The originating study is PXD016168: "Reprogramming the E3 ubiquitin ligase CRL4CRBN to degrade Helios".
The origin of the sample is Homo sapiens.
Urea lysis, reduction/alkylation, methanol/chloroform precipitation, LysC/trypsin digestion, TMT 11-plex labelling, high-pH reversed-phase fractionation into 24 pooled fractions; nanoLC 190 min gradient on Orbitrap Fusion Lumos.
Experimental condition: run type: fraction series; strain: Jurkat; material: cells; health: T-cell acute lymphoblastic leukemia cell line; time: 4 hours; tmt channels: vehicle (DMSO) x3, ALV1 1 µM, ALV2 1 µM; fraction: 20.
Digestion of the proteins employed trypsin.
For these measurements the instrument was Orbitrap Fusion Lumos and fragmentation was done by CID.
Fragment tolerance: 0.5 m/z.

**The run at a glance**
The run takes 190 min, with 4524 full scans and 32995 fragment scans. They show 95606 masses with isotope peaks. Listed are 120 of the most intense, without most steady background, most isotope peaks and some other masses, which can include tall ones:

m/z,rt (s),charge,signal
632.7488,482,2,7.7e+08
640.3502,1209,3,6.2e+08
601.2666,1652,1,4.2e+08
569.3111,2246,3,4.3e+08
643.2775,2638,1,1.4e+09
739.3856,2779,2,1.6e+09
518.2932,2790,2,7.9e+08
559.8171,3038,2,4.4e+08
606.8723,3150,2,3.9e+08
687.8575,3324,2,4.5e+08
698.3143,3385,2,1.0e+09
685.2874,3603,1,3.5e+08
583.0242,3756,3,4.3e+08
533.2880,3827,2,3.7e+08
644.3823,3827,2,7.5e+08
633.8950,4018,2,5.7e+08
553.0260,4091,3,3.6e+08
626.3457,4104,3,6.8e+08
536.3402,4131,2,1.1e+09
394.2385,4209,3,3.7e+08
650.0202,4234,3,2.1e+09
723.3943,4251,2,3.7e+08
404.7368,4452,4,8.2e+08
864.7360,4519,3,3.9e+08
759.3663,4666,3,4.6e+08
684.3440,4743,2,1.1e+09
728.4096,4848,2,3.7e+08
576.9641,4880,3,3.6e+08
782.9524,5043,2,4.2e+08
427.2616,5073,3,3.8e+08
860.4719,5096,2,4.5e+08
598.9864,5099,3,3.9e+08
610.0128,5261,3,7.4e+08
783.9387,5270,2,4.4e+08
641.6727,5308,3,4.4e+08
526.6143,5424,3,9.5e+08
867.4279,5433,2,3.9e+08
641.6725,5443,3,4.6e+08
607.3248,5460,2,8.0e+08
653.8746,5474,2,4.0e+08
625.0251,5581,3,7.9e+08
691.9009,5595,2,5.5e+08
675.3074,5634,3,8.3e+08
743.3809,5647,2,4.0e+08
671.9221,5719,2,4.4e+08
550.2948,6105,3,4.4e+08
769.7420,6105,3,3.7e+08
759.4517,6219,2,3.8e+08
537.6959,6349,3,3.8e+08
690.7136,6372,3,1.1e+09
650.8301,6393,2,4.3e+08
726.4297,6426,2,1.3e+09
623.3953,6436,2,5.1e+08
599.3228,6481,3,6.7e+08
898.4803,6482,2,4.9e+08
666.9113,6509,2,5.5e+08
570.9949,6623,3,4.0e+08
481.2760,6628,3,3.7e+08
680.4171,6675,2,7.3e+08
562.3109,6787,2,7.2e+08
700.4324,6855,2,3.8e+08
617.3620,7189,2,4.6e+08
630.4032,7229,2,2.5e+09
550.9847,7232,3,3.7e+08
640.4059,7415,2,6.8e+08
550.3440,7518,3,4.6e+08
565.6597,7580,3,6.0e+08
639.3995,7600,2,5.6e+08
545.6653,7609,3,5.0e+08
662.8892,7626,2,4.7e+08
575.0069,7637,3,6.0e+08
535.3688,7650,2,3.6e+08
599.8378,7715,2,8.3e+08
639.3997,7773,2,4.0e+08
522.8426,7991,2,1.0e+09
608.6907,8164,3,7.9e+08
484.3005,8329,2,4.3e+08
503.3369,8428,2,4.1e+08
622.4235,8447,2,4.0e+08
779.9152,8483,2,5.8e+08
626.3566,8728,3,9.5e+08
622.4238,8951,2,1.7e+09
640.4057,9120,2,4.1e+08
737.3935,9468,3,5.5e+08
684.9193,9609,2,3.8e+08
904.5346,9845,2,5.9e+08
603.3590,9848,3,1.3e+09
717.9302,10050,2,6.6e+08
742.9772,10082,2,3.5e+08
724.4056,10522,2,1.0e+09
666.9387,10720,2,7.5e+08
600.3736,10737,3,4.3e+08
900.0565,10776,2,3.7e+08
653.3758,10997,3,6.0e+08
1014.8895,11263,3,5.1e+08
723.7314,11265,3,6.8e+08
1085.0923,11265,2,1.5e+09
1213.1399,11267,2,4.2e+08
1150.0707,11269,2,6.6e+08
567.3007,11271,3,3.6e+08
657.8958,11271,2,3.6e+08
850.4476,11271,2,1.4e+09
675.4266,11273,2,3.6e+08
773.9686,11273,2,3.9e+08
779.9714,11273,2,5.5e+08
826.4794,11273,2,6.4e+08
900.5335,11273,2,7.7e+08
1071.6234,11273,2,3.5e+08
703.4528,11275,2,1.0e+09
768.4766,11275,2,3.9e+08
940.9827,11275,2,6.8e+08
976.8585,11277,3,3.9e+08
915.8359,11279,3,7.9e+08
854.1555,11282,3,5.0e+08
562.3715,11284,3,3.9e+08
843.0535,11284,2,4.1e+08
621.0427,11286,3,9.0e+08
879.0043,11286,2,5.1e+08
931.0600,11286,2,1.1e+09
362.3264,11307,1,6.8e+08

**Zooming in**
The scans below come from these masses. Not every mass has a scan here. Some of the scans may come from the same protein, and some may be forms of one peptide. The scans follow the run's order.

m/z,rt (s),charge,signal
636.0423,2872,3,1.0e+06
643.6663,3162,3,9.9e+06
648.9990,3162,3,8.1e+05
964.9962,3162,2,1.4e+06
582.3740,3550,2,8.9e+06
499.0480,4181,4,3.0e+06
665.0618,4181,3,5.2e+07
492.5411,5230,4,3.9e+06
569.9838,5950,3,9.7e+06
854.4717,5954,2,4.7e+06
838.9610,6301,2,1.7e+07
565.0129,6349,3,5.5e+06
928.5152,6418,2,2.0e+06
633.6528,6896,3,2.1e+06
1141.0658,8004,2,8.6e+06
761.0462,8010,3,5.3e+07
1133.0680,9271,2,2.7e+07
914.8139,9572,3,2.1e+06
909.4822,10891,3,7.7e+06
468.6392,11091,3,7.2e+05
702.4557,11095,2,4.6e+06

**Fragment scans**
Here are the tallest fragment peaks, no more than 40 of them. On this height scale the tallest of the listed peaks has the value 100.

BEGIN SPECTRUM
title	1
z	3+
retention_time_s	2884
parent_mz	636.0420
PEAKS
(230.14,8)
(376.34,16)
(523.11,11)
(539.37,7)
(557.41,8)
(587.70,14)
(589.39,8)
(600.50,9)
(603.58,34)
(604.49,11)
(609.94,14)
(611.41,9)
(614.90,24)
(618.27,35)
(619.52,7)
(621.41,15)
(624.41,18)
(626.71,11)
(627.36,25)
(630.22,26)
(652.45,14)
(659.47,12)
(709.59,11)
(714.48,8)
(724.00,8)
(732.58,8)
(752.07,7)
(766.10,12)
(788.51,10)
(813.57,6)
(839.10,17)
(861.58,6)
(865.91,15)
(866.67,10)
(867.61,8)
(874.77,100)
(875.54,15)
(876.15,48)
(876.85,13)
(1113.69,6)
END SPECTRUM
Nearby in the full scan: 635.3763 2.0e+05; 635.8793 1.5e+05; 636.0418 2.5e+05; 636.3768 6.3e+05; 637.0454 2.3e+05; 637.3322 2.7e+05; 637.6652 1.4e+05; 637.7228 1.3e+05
Annotated peaks: 376.34 = y1 +K[+229.1629], 603.58 = y3 +NL, 732.58 = y4 +E, 861.58 = y5 +E, 609.94 = y6++ +K[+229.1629], 659.47 = y7++ +V, 724.00 = y8++ +E, 788.51 = y9++ +E, 589.39 = b3 +[+229.1629]-TEE, 587.70 = b6++ +VK[+229.1629]E, 652.45 = b7++ +E, 709.59 = b8++ +N, 766.10 = b9++ +L, 714.48 = y4-H2O, 630.22 = p-H2O+++, 604.49 = y3 isotope
Best candidate: [+229.1629]-TEEVK[+229.1629]EENLK[+229.1629], probability 0.99
From: WD repeat and HMG-box DNA-binding protein 1 (WDHD1, O75717)

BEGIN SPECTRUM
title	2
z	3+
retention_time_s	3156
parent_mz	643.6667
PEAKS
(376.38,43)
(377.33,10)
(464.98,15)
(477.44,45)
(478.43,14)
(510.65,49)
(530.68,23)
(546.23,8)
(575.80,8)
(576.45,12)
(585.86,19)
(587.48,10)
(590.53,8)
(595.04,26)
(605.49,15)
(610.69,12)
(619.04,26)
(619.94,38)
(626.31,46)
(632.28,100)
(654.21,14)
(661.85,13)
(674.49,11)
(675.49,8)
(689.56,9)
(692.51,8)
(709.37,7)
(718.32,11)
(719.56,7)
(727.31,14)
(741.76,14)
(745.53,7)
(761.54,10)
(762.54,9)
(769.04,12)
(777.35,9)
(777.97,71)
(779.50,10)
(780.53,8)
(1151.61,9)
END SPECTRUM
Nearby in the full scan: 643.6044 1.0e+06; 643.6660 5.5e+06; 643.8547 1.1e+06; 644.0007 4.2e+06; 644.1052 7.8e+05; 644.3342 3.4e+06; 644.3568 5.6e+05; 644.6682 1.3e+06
Annotated peaks: 376.38 = y1 +K[+229.1629], 477.44 = y2 +T, 605.49 = y3 +Q, 692.51 = y4 +S, 779.50 = y5 +S, 674.49 = b4, 745.53 = b5 +A, 510.65 = b7++ +NC[+57.0215], 575.80 = b8++ +M, 777.35 = b12++, 587.48 = y3-H2O, 761.54 = y5-H2O, 377.33 = y1 isotope, 478.43 = y2 isotope
Best candidate: [+229.1629]-TLETANC[+57.0215]MSSQTK[+229.1629], probability 0.99
From: Carnitine O-palmitoyltransferase 1, liver isoform (CPT1A, P50416)

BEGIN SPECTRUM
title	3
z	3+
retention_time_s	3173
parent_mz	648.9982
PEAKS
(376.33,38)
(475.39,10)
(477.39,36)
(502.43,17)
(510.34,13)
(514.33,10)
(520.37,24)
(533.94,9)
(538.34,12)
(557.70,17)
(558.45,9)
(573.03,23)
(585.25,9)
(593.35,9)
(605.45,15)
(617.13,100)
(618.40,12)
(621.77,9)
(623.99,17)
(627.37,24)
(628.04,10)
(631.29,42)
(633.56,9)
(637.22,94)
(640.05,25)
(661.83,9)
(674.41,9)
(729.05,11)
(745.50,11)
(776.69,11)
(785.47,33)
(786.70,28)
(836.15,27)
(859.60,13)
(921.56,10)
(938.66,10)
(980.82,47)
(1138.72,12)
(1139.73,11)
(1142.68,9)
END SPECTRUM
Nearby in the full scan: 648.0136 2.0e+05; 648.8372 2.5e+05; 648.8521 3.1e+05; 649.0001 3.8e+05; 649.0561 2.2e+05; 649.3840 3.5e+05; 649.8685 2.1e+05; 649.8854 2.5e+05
Compared with scan 2, the neutral mass is about 15.99 Da heavier. Recurring here: that scan's b4, b5, b7++, y1, y2 and y3. Moved by the same mass, divided by the ion's charge: scan 2's b12++ to 785.47.
Annotated peaks: 376.33 = y1 +K[+229.1629], 477.39 = y2 +T, 605.45 = y3 +Q, 674.41 = b4, 745.50 = b5 +A, 859.60 = b6 +N, 510.34 = b7++ +C[+57.0215], 785.47 = b12++, 618.40 = b9-H2O++, 661.83 = b10-H2O++, 627.37 = b9++ or y9-H2O++
Best candidate: [+229.1629]-TLETANC[+57.0215]M[+15.9949]SSQTK[+229.1629], probability 0.99
From: Carnitine O-palmitoyltransferase 1, liver isoform (CPT1A, P50416)

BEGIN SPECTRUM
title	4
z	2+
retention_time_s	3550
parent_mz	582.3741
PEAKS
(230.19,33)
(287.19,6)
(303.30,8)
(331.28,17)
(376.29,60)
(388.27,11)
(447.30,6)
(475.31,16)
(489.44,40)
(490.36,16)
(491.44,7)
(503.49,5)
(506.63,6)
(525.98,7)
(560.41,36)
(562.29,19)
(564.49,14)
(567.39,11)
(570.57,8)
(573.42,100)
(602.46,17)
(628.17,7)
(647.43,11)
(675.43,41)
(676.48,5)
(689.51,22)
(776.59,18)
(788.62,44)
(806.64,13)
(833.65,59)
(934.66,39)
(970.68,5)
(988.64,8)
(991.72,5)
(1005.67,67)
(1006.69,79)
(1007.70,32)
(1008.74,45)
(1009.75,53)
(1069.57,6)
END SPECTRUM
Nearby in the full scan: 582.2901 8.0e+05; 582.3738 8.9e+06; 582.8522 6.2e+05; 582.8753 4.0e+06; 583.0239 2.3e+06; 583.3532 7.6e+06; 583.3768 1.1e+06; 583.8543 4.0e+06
Annotated peaks: 376.29 = y1 +K[+229.1629], 489.44 = y2 +L, 602.46 = y3 +L, 689.51 = y4 +S, 776.59 = y5 +S, 833.65 = y6 +G, 331.28 = b1 +[+229.1629]-T, 388.27 = b2 +G, 475.31 = b3 +S, 562.29 = b4 +S, 675.43 = b5 +L, 788.62 = b6 +L, 303.30 = a1, 447.30 = a3, 647.43 = a5, 573.42 = p-H2O++, 490.36 = y2 isotope, 676.48 = b5 isotope
Best candidate: [+229.1629]-TGSSLLK[+229.1629], probability 0.99
From: WD repeat and HMG-box DNA-binding protein 1 (WDHD1, O75717)

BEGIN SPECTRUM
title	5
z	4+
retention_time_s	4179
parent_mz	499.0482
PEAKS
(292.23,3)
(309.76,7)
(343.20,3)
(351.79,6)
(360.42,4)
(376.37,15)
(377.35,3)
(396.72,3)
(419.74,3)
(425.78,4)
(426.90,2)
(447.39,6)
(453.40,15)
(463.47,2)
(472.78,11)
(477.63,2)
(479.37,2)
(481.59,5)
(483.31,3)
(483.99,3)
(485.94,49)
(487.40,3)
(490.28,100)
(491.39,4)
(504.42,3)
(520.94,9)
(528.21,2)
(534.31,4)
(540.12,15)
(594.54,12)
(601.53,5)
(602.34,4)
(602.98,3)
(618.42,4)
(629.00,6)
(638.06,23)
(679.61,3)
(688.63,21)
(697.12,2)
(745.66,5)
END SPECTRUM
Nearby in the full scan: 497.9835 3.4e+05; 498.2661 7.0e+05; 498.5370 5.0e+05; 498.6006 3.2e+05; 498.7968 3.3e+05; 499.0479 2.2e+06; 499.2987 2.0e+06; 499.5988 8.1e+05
Annotated peaks: 376.37 = y1 +K[+229.1629], 504.42 = y2 +Q, 618.42 = y3 +N, 520.94 = b5++, 594.54 = b6++ +F, 638.06 = b7++ +S, 688.63 = b8++ +T, 377.35 = y1 isotope
Best candidate: [+229.1629]-QK[+229.1629]PLDFSTNQK[+229.1629], probability 0.99
From: WD repeat and HMG-box DNA-binding protein 1 (WDHD1, O75717)

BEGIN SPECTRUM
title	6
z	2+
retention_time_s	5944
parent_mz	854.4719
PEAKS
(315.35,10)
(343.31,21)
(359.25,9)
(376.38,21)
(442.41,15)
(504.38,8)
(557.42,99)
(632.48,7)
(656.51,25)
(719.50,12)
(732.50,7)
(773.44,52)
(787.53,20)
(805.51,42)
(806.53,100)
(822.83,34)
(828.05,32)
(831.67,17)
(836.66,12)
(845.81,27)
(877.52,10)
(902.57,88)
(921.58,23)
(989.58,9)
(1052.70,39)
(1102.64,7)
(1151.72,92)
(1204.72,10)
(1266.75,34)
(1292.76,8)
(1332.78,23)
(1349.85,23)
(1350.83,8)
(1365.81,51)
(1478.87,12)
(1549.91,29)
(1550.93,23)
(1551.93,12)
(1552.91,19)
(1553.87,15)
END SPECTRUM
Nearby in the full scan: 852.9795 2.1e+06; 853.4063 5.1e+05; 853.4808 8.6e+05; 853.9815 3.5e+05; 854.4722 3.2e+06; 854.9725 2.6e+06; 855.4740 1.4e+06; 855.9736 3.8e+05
Annotated peaks: 376.38 = y1 +K[+229.1629], 504.38 = y2 +Q, 632.48 = y3 +Q, 719.50 = y4 +S, 806.53 = y5 +S, 921.58 = y6 +D, 1052.70 = y7 +M, 1151.72 = y8 +V, 1266.75 = y9 +D, 1365.81 = y10 +V, 343.31 = b1 +[+229.1629]-I, 442.41 = b2 +V, 557.42 = b3 +D, 656.51 = b4 +V, 787.53 = b5 +M, 902.57 = b6 +D, 989.58 = b7 +S, 1204.72 = b9 +SQ, 1332.78 = b10 +Q, 359.25 = y1-NH3, 315.35 = a1, 845.81 = p-H2O++
Best candidate: [+229.1629]-IVDVMDSSQQK[+229.1629], probability 0.99
From: WD repeat and HMG-box DNA-binding protein 1 (WDHD1, O75717)

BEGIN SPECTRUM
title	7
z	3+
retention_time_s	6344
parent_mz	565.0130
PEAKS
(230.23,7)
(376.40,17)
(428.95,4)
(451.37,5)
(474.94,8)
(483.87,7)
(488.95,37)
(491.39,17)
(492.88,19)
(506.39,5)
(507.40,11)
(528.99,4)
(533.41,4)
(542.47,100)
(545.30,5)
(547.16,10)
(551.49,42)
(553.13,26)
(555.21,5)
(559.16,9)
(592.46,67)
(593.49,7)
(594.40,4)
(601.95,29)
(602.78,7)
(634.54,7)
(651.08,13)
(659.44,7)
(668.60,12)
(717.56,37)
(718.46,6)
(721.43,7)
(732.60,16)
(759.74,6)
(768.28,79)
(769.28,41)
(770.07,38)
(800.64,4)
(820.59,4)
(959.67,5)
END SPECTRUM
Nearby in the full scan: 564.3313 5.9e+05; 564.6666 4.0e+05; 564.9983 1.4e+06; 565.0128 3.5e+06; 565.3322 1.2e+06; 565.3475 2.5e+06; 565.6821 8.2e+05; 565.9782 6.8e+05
Annotated peaks: 376.40 = y1 +K[+229.1629], 507.40 = y2 +M, 717.56 = y4 +PL, 506.39 = b2 +[+229.1629]-YL, 634.54 = b3 +Q, 721.43 = b4 +S, 820.59 = b5 +V, 488.95 = b6++ +R, 659.44 = b9++ +PLM, 959.67 = b6-NH3, 559.16 = p-H2O+++, 718.46 = y4 isotope
Best candidate: [+229.1629]-YLQSVRPLMK[+229.1629], probability 0.99
From: Carnitine O-palmitoyltransferase 1, liver isoform (CPT1A, P50416)

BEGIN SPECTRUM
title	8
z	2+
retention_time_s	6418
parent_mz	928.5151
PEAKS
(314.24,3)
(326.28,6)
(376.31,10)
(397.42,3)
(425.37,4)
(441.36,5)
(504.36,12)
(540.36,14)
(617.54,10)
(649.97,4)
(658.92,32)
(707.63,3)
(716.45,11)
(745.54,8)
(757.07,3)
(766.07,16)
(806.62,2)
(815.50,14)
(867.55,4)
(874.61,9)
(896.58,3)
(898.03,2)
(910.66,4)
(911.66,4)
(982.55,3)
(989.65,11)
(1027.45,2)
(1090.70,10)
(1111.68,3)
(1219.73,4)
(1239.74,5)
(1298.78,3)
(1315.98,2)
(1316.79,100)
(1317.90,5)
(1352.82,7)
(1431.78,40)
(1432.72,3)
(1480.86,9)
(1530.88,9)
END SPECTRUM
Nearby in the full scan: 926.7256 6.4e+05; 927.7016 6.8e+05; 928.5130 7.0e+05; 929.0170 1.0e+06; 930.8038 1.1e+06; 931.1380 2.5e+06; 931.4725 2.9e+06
Annotated peaks: 376.31 = y1 +K[+229.1629], 504.36 = y2 +Q, 617.54 = y3 +L, 745.54 = y4 +Q, 874.61 = y5 +E, 989.65 = y6 +D, 1090.70 = y7 +T, 1219.73 = y8 +E, 1316.79 = y9 +P, 658.92 = y9++, 1431.78 = y10 +D, 716.45 = y10++, 1530.88 = y11 +V, 766.07 = y11++, 815.50 = y12++ +V, 326.28 = b3 +LLV, 425.37 = b4 +V, 540.36 = b5 +D, 867.55 = b8 +PET, 982.55 = b9 +D, 1111.68 = b10 +E, 1239.74 = b11 +Q, 1352.82 = b12 +L, 1480.86 = b13 +Q, 1298.78 = y9-H2O, 649.97 = y9-H2O++, 757.07 = y11-H2O++, 806.62 = y12-H2O++, 397.42 = a4, 1317.90 = y9 isotope, 1432.72 = y10 isotope
Best candidate: LLVVDPETDEQLQK[+229.1629], probability 0.99
From: Na(+)/H(+) exchange regulatory cofactor NHE-RF1 (NHERF1, O14745)

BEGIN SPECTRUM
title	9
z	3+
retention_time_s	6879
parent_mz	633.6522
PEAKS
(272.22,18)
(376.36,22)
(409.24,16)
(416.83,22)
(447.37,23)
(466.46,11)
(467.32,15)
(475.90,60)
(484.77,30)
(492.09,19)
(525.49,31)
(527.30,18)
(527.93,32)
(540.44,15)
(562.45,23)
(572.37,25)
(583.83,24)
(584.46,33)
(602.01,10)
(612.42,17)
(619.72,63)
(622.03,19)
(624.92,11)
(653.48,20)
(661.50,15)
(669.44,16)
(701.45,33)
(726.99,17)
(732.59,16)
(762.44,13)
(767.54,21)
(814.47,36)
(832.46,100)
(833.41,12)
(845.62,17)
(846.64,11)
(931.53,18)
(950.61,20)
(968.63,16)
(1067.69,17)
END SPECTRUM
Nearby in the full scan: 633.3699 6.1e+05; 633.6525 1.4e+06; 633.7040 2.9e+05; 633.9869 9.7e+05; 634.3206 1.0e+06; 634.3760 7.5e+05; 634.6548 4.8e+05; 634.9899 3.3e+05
Annotated peaks: 272.22 = y2 +PR, 409.24 = y3 +H, 572.37 = y4 +Y, 701.45 = y5 +E, 832.46 = y6 +M, 416.83 = y6++, 931.53 = y7 +V, 466.46 = y7++, 540.44 = b2 +[+229.1629]-FY, 653.48 = b3 +L, 767.54 = b4 +N, 968.63 = b6 +NS, 484.77 = b6++, 1067.69 = b7 +V, 814.47 = b11++, 950.61 = b6-H2O, 475.90 = b6-H2O++, 525.49 = b7-H2O++, 833.41 = y6 isotope
Best candidate: [+229.1629]-FYLNNSVMEYHPR, probability 0.99
From: Cyclin-H (CCNH, P51946)

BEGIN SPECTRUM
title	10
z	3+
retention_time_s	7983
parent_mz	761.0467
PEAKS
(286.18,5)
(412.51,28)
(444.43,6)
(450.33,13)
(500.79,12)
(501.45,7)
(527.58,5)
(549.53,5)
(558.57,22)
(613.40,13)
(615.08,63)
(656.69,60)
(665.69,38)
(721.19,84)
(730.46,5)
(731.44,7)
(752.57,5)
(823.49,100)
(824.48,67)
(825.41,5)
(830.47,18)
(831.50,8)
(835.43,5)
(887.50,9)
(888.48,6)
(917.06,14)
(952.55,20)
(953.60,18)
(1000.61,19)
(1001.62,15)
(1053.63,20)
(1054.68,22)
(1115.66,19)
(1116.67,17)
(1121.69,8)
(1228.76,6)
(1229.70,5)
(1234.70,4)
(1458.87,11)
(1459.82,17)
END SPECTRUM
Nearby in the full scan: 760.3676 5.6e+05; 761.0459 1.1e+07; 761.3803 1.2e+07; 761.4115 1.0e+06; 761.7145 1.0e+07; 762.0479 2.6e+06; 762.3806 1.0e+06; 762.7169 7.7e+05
Annotated peaks: 450.33 = y3 +M[+15.9949]QR, 613.40 = y4 +Y, 823.49 = y6 +PL, 412.51 = y6++, 952.55 = y7 +E, 1053.63 = y8 +T, 527.58 = y8++, 731.44 = b4, 830.47 = b5 +V, 887.50 = b6 +G, 444.43 = b6++, 1000.61 = b7 +I, 500.79 = b7++, 1115.66 = b8 +D, 558.57 = b8++, 1228.76 = b9 +I, 615.08 = b9++, 665.69 = b10++ +T, 1458.87 = b11 +E, 286.18 = y2-NH3, 549.53 = b8-H2O++, 656.69 = b10-H2O++, 721.19 = b11-H2O++, 824.48 = y6 isotope, 831.50 = b5 isotope, 1001.62 = b7 isotope, 1116.67 = b8 isotope, 1229.70 = b9 isotope
Best candidate: [+229.1629]-EEENVGIDITEPLYM[+15.9949]QR, probability 0.99
From: DNA replication licensing factor MCM4 (MCM4, P33991)

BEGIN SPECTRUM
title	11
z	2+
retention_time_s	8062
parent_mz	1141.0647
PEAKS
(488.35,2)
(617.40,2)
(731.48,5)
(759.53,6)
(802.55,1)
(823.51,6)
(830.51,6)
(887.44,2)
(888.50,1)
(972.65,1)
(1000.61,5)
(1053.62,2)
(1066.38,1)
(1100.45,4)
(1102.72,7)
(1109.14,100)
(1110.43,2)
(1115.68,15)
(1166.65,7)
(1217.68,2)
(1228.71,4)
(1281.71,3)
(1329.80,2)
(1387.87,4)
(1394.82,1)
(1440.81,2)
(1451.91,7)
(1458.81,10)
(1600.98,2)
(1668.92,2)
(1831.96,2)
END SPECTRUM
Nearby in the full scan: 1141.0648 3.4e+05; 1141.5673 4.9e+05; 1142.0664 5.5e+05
The same neutral mass as scan 10, in a different charge state. Shared peaks include that scan's b5, b6, b7, b8, b9, b11, y6 and y8.
Annotated peaks: 823.51 = y6, 1053.62 = y8 +TE, 1166.65 = y9 +I, 1281.71 = y10 +D, 1394.82 = y11 +I, 1451.91 = y12 +G, 488.35 = b2 +[+229.1629]-EE, 617.40 = b3 +E, 731.48 = b4 +N, 830.51 = b5 +V, 887.44 = b6 +G, 1000.61 = b7 +I, 1115.68 = b8 +D, 1228.71 = b9 +I, 1329.80 = b10 +T, 1458.81 = b11 +E, 1668.92 = b13 +PL, 1831.96 = b14 +Y, 1440.81 = b11-H2O, 802.55 = a5, 972.65 = a7, 888.50 = b6 isotope
Best candidate: [+229.1629]-EEENVGIDITEPLYM[+15.9949]QR, probability 0.99
From: DNA replication licensing factor MCM4 (MCM4, P33991)

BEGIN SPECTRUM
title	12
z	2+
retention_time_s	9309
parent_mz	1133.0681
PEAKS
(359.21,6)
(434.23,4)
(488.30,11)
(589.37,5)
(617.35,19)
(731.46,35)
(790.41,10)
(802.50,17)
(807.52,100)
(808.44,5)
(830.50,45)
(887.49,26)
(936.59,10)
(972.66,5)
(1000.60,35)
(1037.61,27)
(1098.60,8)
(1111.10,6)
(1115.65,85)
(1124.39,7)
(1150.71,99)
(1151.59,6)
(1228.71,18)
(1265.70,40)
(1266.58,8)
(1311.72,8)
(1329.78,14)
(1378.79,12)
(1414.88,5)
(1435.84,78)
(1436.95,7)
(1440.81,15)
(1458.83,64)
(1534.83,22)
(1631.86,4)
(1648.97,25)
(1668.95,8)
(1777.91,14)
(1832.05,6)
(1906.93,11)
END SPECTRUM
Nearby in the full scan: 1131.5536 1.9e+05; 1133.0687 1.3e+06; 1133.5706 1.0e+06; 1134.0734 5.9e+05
Compared with scan 11, the neutral mass is about 15.99 Da lighter. The peaks in common include that scan's b6, b7, b8, b9, b10, b11, b13 and b14. Moved by the same mass: scan 11's y6 to 807.52, y8 to 1037.61, y9 to 1150.71, y10 to 1265.70, y11 to 1378.79.
Annotated peaks: 434.23 = y3 +MQR, 807.52 = y6 +PLY, 936.59 = y7 +E, 1037.61 = y8 +T, 1150.71 = y9 +I, 1265.70 = y10 +D, 1378.79 = y11 +I, 1435.84 = y12 +G, 1534.83 = y13 +V, 1648.97 = y14 +N, 1777.91 = y15 +E, 1906.93 = y16 +E, 359.21 = b1 +[+229.1629]-E, 488.30 = b2 +E, 617.35 = b3 +E, 731.46 = b4 +N, 830.50 = b5 +V, 887.49 = b6 +G, 1000.60 = b7 +I, 1115.65 = b8 +D, 1228.71 = b9 +I, 1329.78 = b10 +T, 1458.83 = b11 +E, 1668.95 = b13 +PL, 1832.05 = b14 +Y, 790.41 = y6-NH3, 1631.86 = y14-NH3, 1098.60 = b8-NH3, 1311.72 = b10-H2O, 1440.81 = b11-H2O, 589.37 = a3, 802.50 = a5, 972.66 = a7, 1124.39 = p-H2O++, 808.44 = y6 isotope, 1151.59 = y9 isotope, 1266.58 = y10 isotope, 1436.95 = y12 isotope
Best candidate: [+229.1629]-EEENVGIDITEPLYMQR, probability 0.99
From: DNA replication licensing factor MCM4 (MCM4, P33991)

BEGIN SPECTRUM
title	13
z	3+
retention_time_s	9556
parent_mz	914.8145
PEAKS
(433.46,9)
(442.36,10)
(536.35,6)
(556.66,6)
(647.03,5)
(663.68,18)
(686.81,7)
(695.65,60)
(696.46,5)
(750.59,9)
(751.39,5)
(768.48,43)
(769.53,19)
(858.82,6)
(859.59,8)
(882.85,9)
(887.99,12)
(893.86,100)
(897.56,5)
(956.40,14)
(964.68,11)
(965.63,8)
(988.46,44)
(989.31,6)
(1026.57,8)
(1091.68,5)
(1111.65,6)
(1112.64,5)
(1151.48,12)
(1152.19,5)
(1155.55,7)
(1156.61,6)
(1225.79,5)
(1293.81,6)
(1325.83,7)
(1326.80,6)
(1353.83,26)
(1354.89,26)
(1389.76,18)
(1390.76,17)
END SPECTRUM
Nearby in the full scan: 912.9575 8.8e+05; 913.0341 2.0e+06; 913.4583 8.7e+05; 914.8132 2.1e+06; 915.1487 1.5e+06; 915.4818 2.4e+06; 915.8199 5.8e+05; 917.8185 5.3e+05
Annotated peaks: 536.35 = y2 +C[+57.0215]K[+229.1629], 750.59 = y4 +TL, 897.56 = y5 +M[+15.9949], 1026.57 = y6 +E, 1155.55 = y7 +E, 647.03 = y8++ +H, 1389.76 = y9 +P, 695.65 = y9++, 988.46 = y14++, 1151.48 = y17++ +PND, 442.36 = b2 +[+229.1629]-VL, 768.48 = b5 +PND, 433.46 = b6++ +P, 964.68 = b7 +V, 1111.65 = b8 +F, 1353.83 = b10 +LE, 751.39 = y4 isotope, 769.53 = b5 isotope, 965.63 = b7 isotope, 1112.64 = b8 isotope, 1156.61 = y7 isotope, 1354.89 = b10 isotope, 1390.76 = y9 isotope
Best candidate: [+229.1629]-VLPNDPVFLEPHEEM[+15.9949]TLC[+57.0215]K[+229.1629], probability 0.99
From: Cyclin-H (CCNH, P51946)

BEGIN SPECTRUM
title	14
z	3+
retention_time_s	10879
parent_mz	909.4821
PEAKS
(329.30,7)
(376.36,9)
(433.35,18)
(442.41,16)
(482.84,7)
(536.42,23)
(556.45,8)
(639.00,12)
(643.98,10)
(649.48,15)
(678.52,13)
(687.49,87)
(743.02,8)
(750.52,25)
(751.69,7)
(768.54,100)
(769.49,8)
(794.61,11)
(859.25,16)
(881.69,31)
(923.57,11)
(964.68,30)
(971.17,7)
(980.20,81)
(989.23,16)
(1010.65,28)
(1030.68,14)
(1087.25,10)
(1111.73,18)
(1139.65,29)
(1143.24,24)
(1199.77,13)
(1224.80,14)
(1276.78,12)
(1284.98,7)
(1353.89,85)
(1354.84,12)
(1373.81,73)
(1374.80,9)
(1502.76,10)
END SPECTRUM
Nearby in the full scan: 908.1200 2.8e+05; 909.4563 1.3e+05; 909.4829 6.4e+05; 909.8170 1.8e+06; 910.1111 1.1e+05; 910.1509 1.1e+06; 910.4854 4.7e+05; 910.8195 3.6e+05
Against scan 13, the neutral mass is about 16.00 Da lighter. The peaks in common include that scan's b2, b5, b6++, b7, b8, b10, y2 and y4. Shifted by that mass, divided by the ion's charge: scan 13's y5 to 881.69, y6 to 1010.65, y7 to 1139.65, y8++ to 639.00, y9 to 1373.81.
Annotated peaks: 376.36 = y1 +K[+229.1629], 536.42 = y2 +C[+57.0215], 649.48 = y3 +L, 750.52 = y4 +T, 881.69 = y5 +M, 1010.65 = y6 +E, 1139.65 = y7 +E, 1276.78 = y8 +H, 639.00 = y8++, 1373.81 = y9 +P, 687.49 = y9++, 1502.76 = y10 +E, 980.20 = y14++, 1143.24 = y17++ +PND, 1199.77 = y18++ +L, 329.30 = b1 +[+229.1629]-V, 442.41 = b2 +L, 768.54 = b5 +PND, 433.35 = b6++ +P, 964.68 = b7 +V, 482.84 = b7++, 1111.73 = b8 +F, 556.45 = b8++, 1224.80 = b9 +L, 1353.89 = b10 +E, 794.61 = b12++ +PH, 859.25 = b13++ +E, 923.57 = b14++ +E, 989.23 = b15++ +M, 678.52 = y9-H2O++, 743.02 = y10-H2O++, 971.17 = y14-H2O++, 1030.68 = b16-H2O++, 1087.25 = b17-H2O++, 751.69 = y4 isotope, 769.49 = b5 isotope, 1354.84 = b10 isotope, 1374.80 = y9 isotope
Best candidate: [+229.1629]-VLPNDPVFLEPHEEMTLC[+57.0215]K[+229.1629], probability 0.99
From: Cyclin-H (CCNH, P51946)

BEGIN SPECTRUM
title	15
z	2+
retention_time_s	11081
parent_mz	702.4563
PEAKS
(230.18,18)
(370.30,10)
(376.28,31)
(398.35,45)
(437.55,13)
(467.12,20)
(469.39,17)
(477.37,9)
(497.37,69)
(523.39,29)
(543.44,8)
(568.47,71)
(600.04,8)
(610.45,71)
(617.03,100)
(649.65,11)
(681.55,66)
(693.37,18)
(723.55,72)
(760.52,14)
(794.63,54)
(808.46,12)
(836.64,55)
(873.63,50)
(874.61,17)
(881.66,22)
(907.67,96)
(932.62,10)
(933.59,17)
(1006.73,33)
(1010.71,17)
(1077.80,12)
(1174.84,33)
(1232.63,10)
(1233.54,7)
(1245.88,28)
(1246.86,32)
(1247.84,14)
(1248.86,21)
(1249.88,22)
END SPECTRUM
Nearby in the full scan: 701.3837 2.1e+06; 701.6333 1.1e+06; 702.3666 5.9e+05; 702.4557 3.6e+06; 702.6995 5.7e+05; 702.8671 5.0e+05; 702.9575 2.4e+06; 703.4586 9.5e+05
Annotated peaks: 376.28 = y1 +K[+229.1629], 523.39 = y2 +F, 610.45 = y3 +S, 723.55 = y4 +L, 836.64 = y5 +I, 907.67 = y6 +A, 1006.73 = y7 +V, 1077.80 = y8 +A, 398.35 = b2 +[+229.1629]-PA, 497.37 = b3 +V, 568.47 = b4 +A, 681.55 = b5 +I, 794.63 = b6 +L, 881.66 = b7 +S, 1010.71 = b8-H2O, 370.30 = a2, 469.39 = a3, 693.37 = p-H2O++
Best candidate: [+229.1629]-PAVAILSFK[+229.1629], probability 0.99
From: WD repeat and HMG-box DNA-binding protein 1 (WDHD1, O75717)

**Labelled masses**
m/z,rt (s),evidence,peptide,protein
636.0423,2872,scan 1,[+229.1629]-TEEVK[+229.1629]EENLK[+229.1629],WDHD1
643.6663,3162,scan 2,[+229.1629]-TLETANC[+57.0215]MSSQTK[+229.1629],CPT1A
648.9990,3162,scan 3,[+229.1629]-TLETANC[+57.0215]M[+15.9949]SSQTK[+229.1629],CPT1A
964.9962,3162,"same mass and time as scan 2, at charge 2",[+229.1629]-TLETANC[+57.0215]MSSQTK[+229.1629],CPT1A
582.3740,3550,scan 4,[+229.1629]-TGSSLLK[+229.1629],WDHD1
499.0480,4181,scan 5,[+229.1629]-QK[+229.1629]PLDFSTNQK[+229.1629],WDHD1
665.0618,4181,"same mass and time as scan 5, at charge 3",[+229.1629]-QK[+229.1629]PLDFSTNQK[+229.1629],WDHD1
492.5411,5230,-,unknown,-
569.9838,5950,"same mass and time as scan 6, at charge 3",[+229.1629]-IVDVMDSSQQK[+229.1629],WDHD1
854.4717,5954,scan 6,[+229.1629]-IVDVMDSSQQK[+229.1629],WDHD1
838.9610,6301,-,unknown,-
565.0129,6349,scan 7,[+229.1629]-YLQSVRPLMK[+229.1629],CPT1A
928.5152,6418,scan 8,LLVVDPETDEQLQK[+229.1629],NHERF1
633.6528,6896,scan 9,[+229.1629]-FYLNNSVMEYHPR,CCNH
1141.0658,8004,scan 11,[+229.1629]-EEENVGIDITEPLYM[+15.9949]QR,MCM4
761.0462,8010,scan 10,[+229.1629]-EEENVGIDITEPLYM[+15.9949]QR,MCM4
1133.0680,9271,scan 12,[+229.1629]-EEENVGIDITEPLYMQR,MCM4
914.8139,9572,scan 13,[+229.1629]-VLPNDPVFLEPHEEM[+15.9949]TLC[+57.0215]K[+229.1629],CCNH
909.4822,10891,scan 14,[+229.1629]-VLPNDPVFLEPHEEMTLC[+57.0215]K[+229.1629],CCNH
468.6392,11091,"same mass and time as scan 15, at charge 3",[+229.1629]-PAVAILSFK[+229.1629],WDHD1
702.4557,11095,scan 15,[+229.1629]-PAVAILSFK[+229.1629],WDHD1

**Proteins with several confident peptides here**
- Scans 1, 4, 5, 6 and 15: 5 peptides of WD repeat and HMG-box DNA-binding protein 1 (WDHD1, O75717). These scans cover residues 120-130, 391-397, 704-712, 989-998 and 1110-1120 of its 1129 residues.
- Scans 2, 3 and 7: 2 peptides of Carnitine O-palmitoyltransferase 1, liver isoform (CPT1A, P50416). These scans cover residues 90-102 and 186-195 of its 773 residues.
- Scans 9, 13 and 14: 2 peptides of Cyclin-H (CCNH, P51946). These scans cover residues 40-58 and 90-102 of its 323 residues.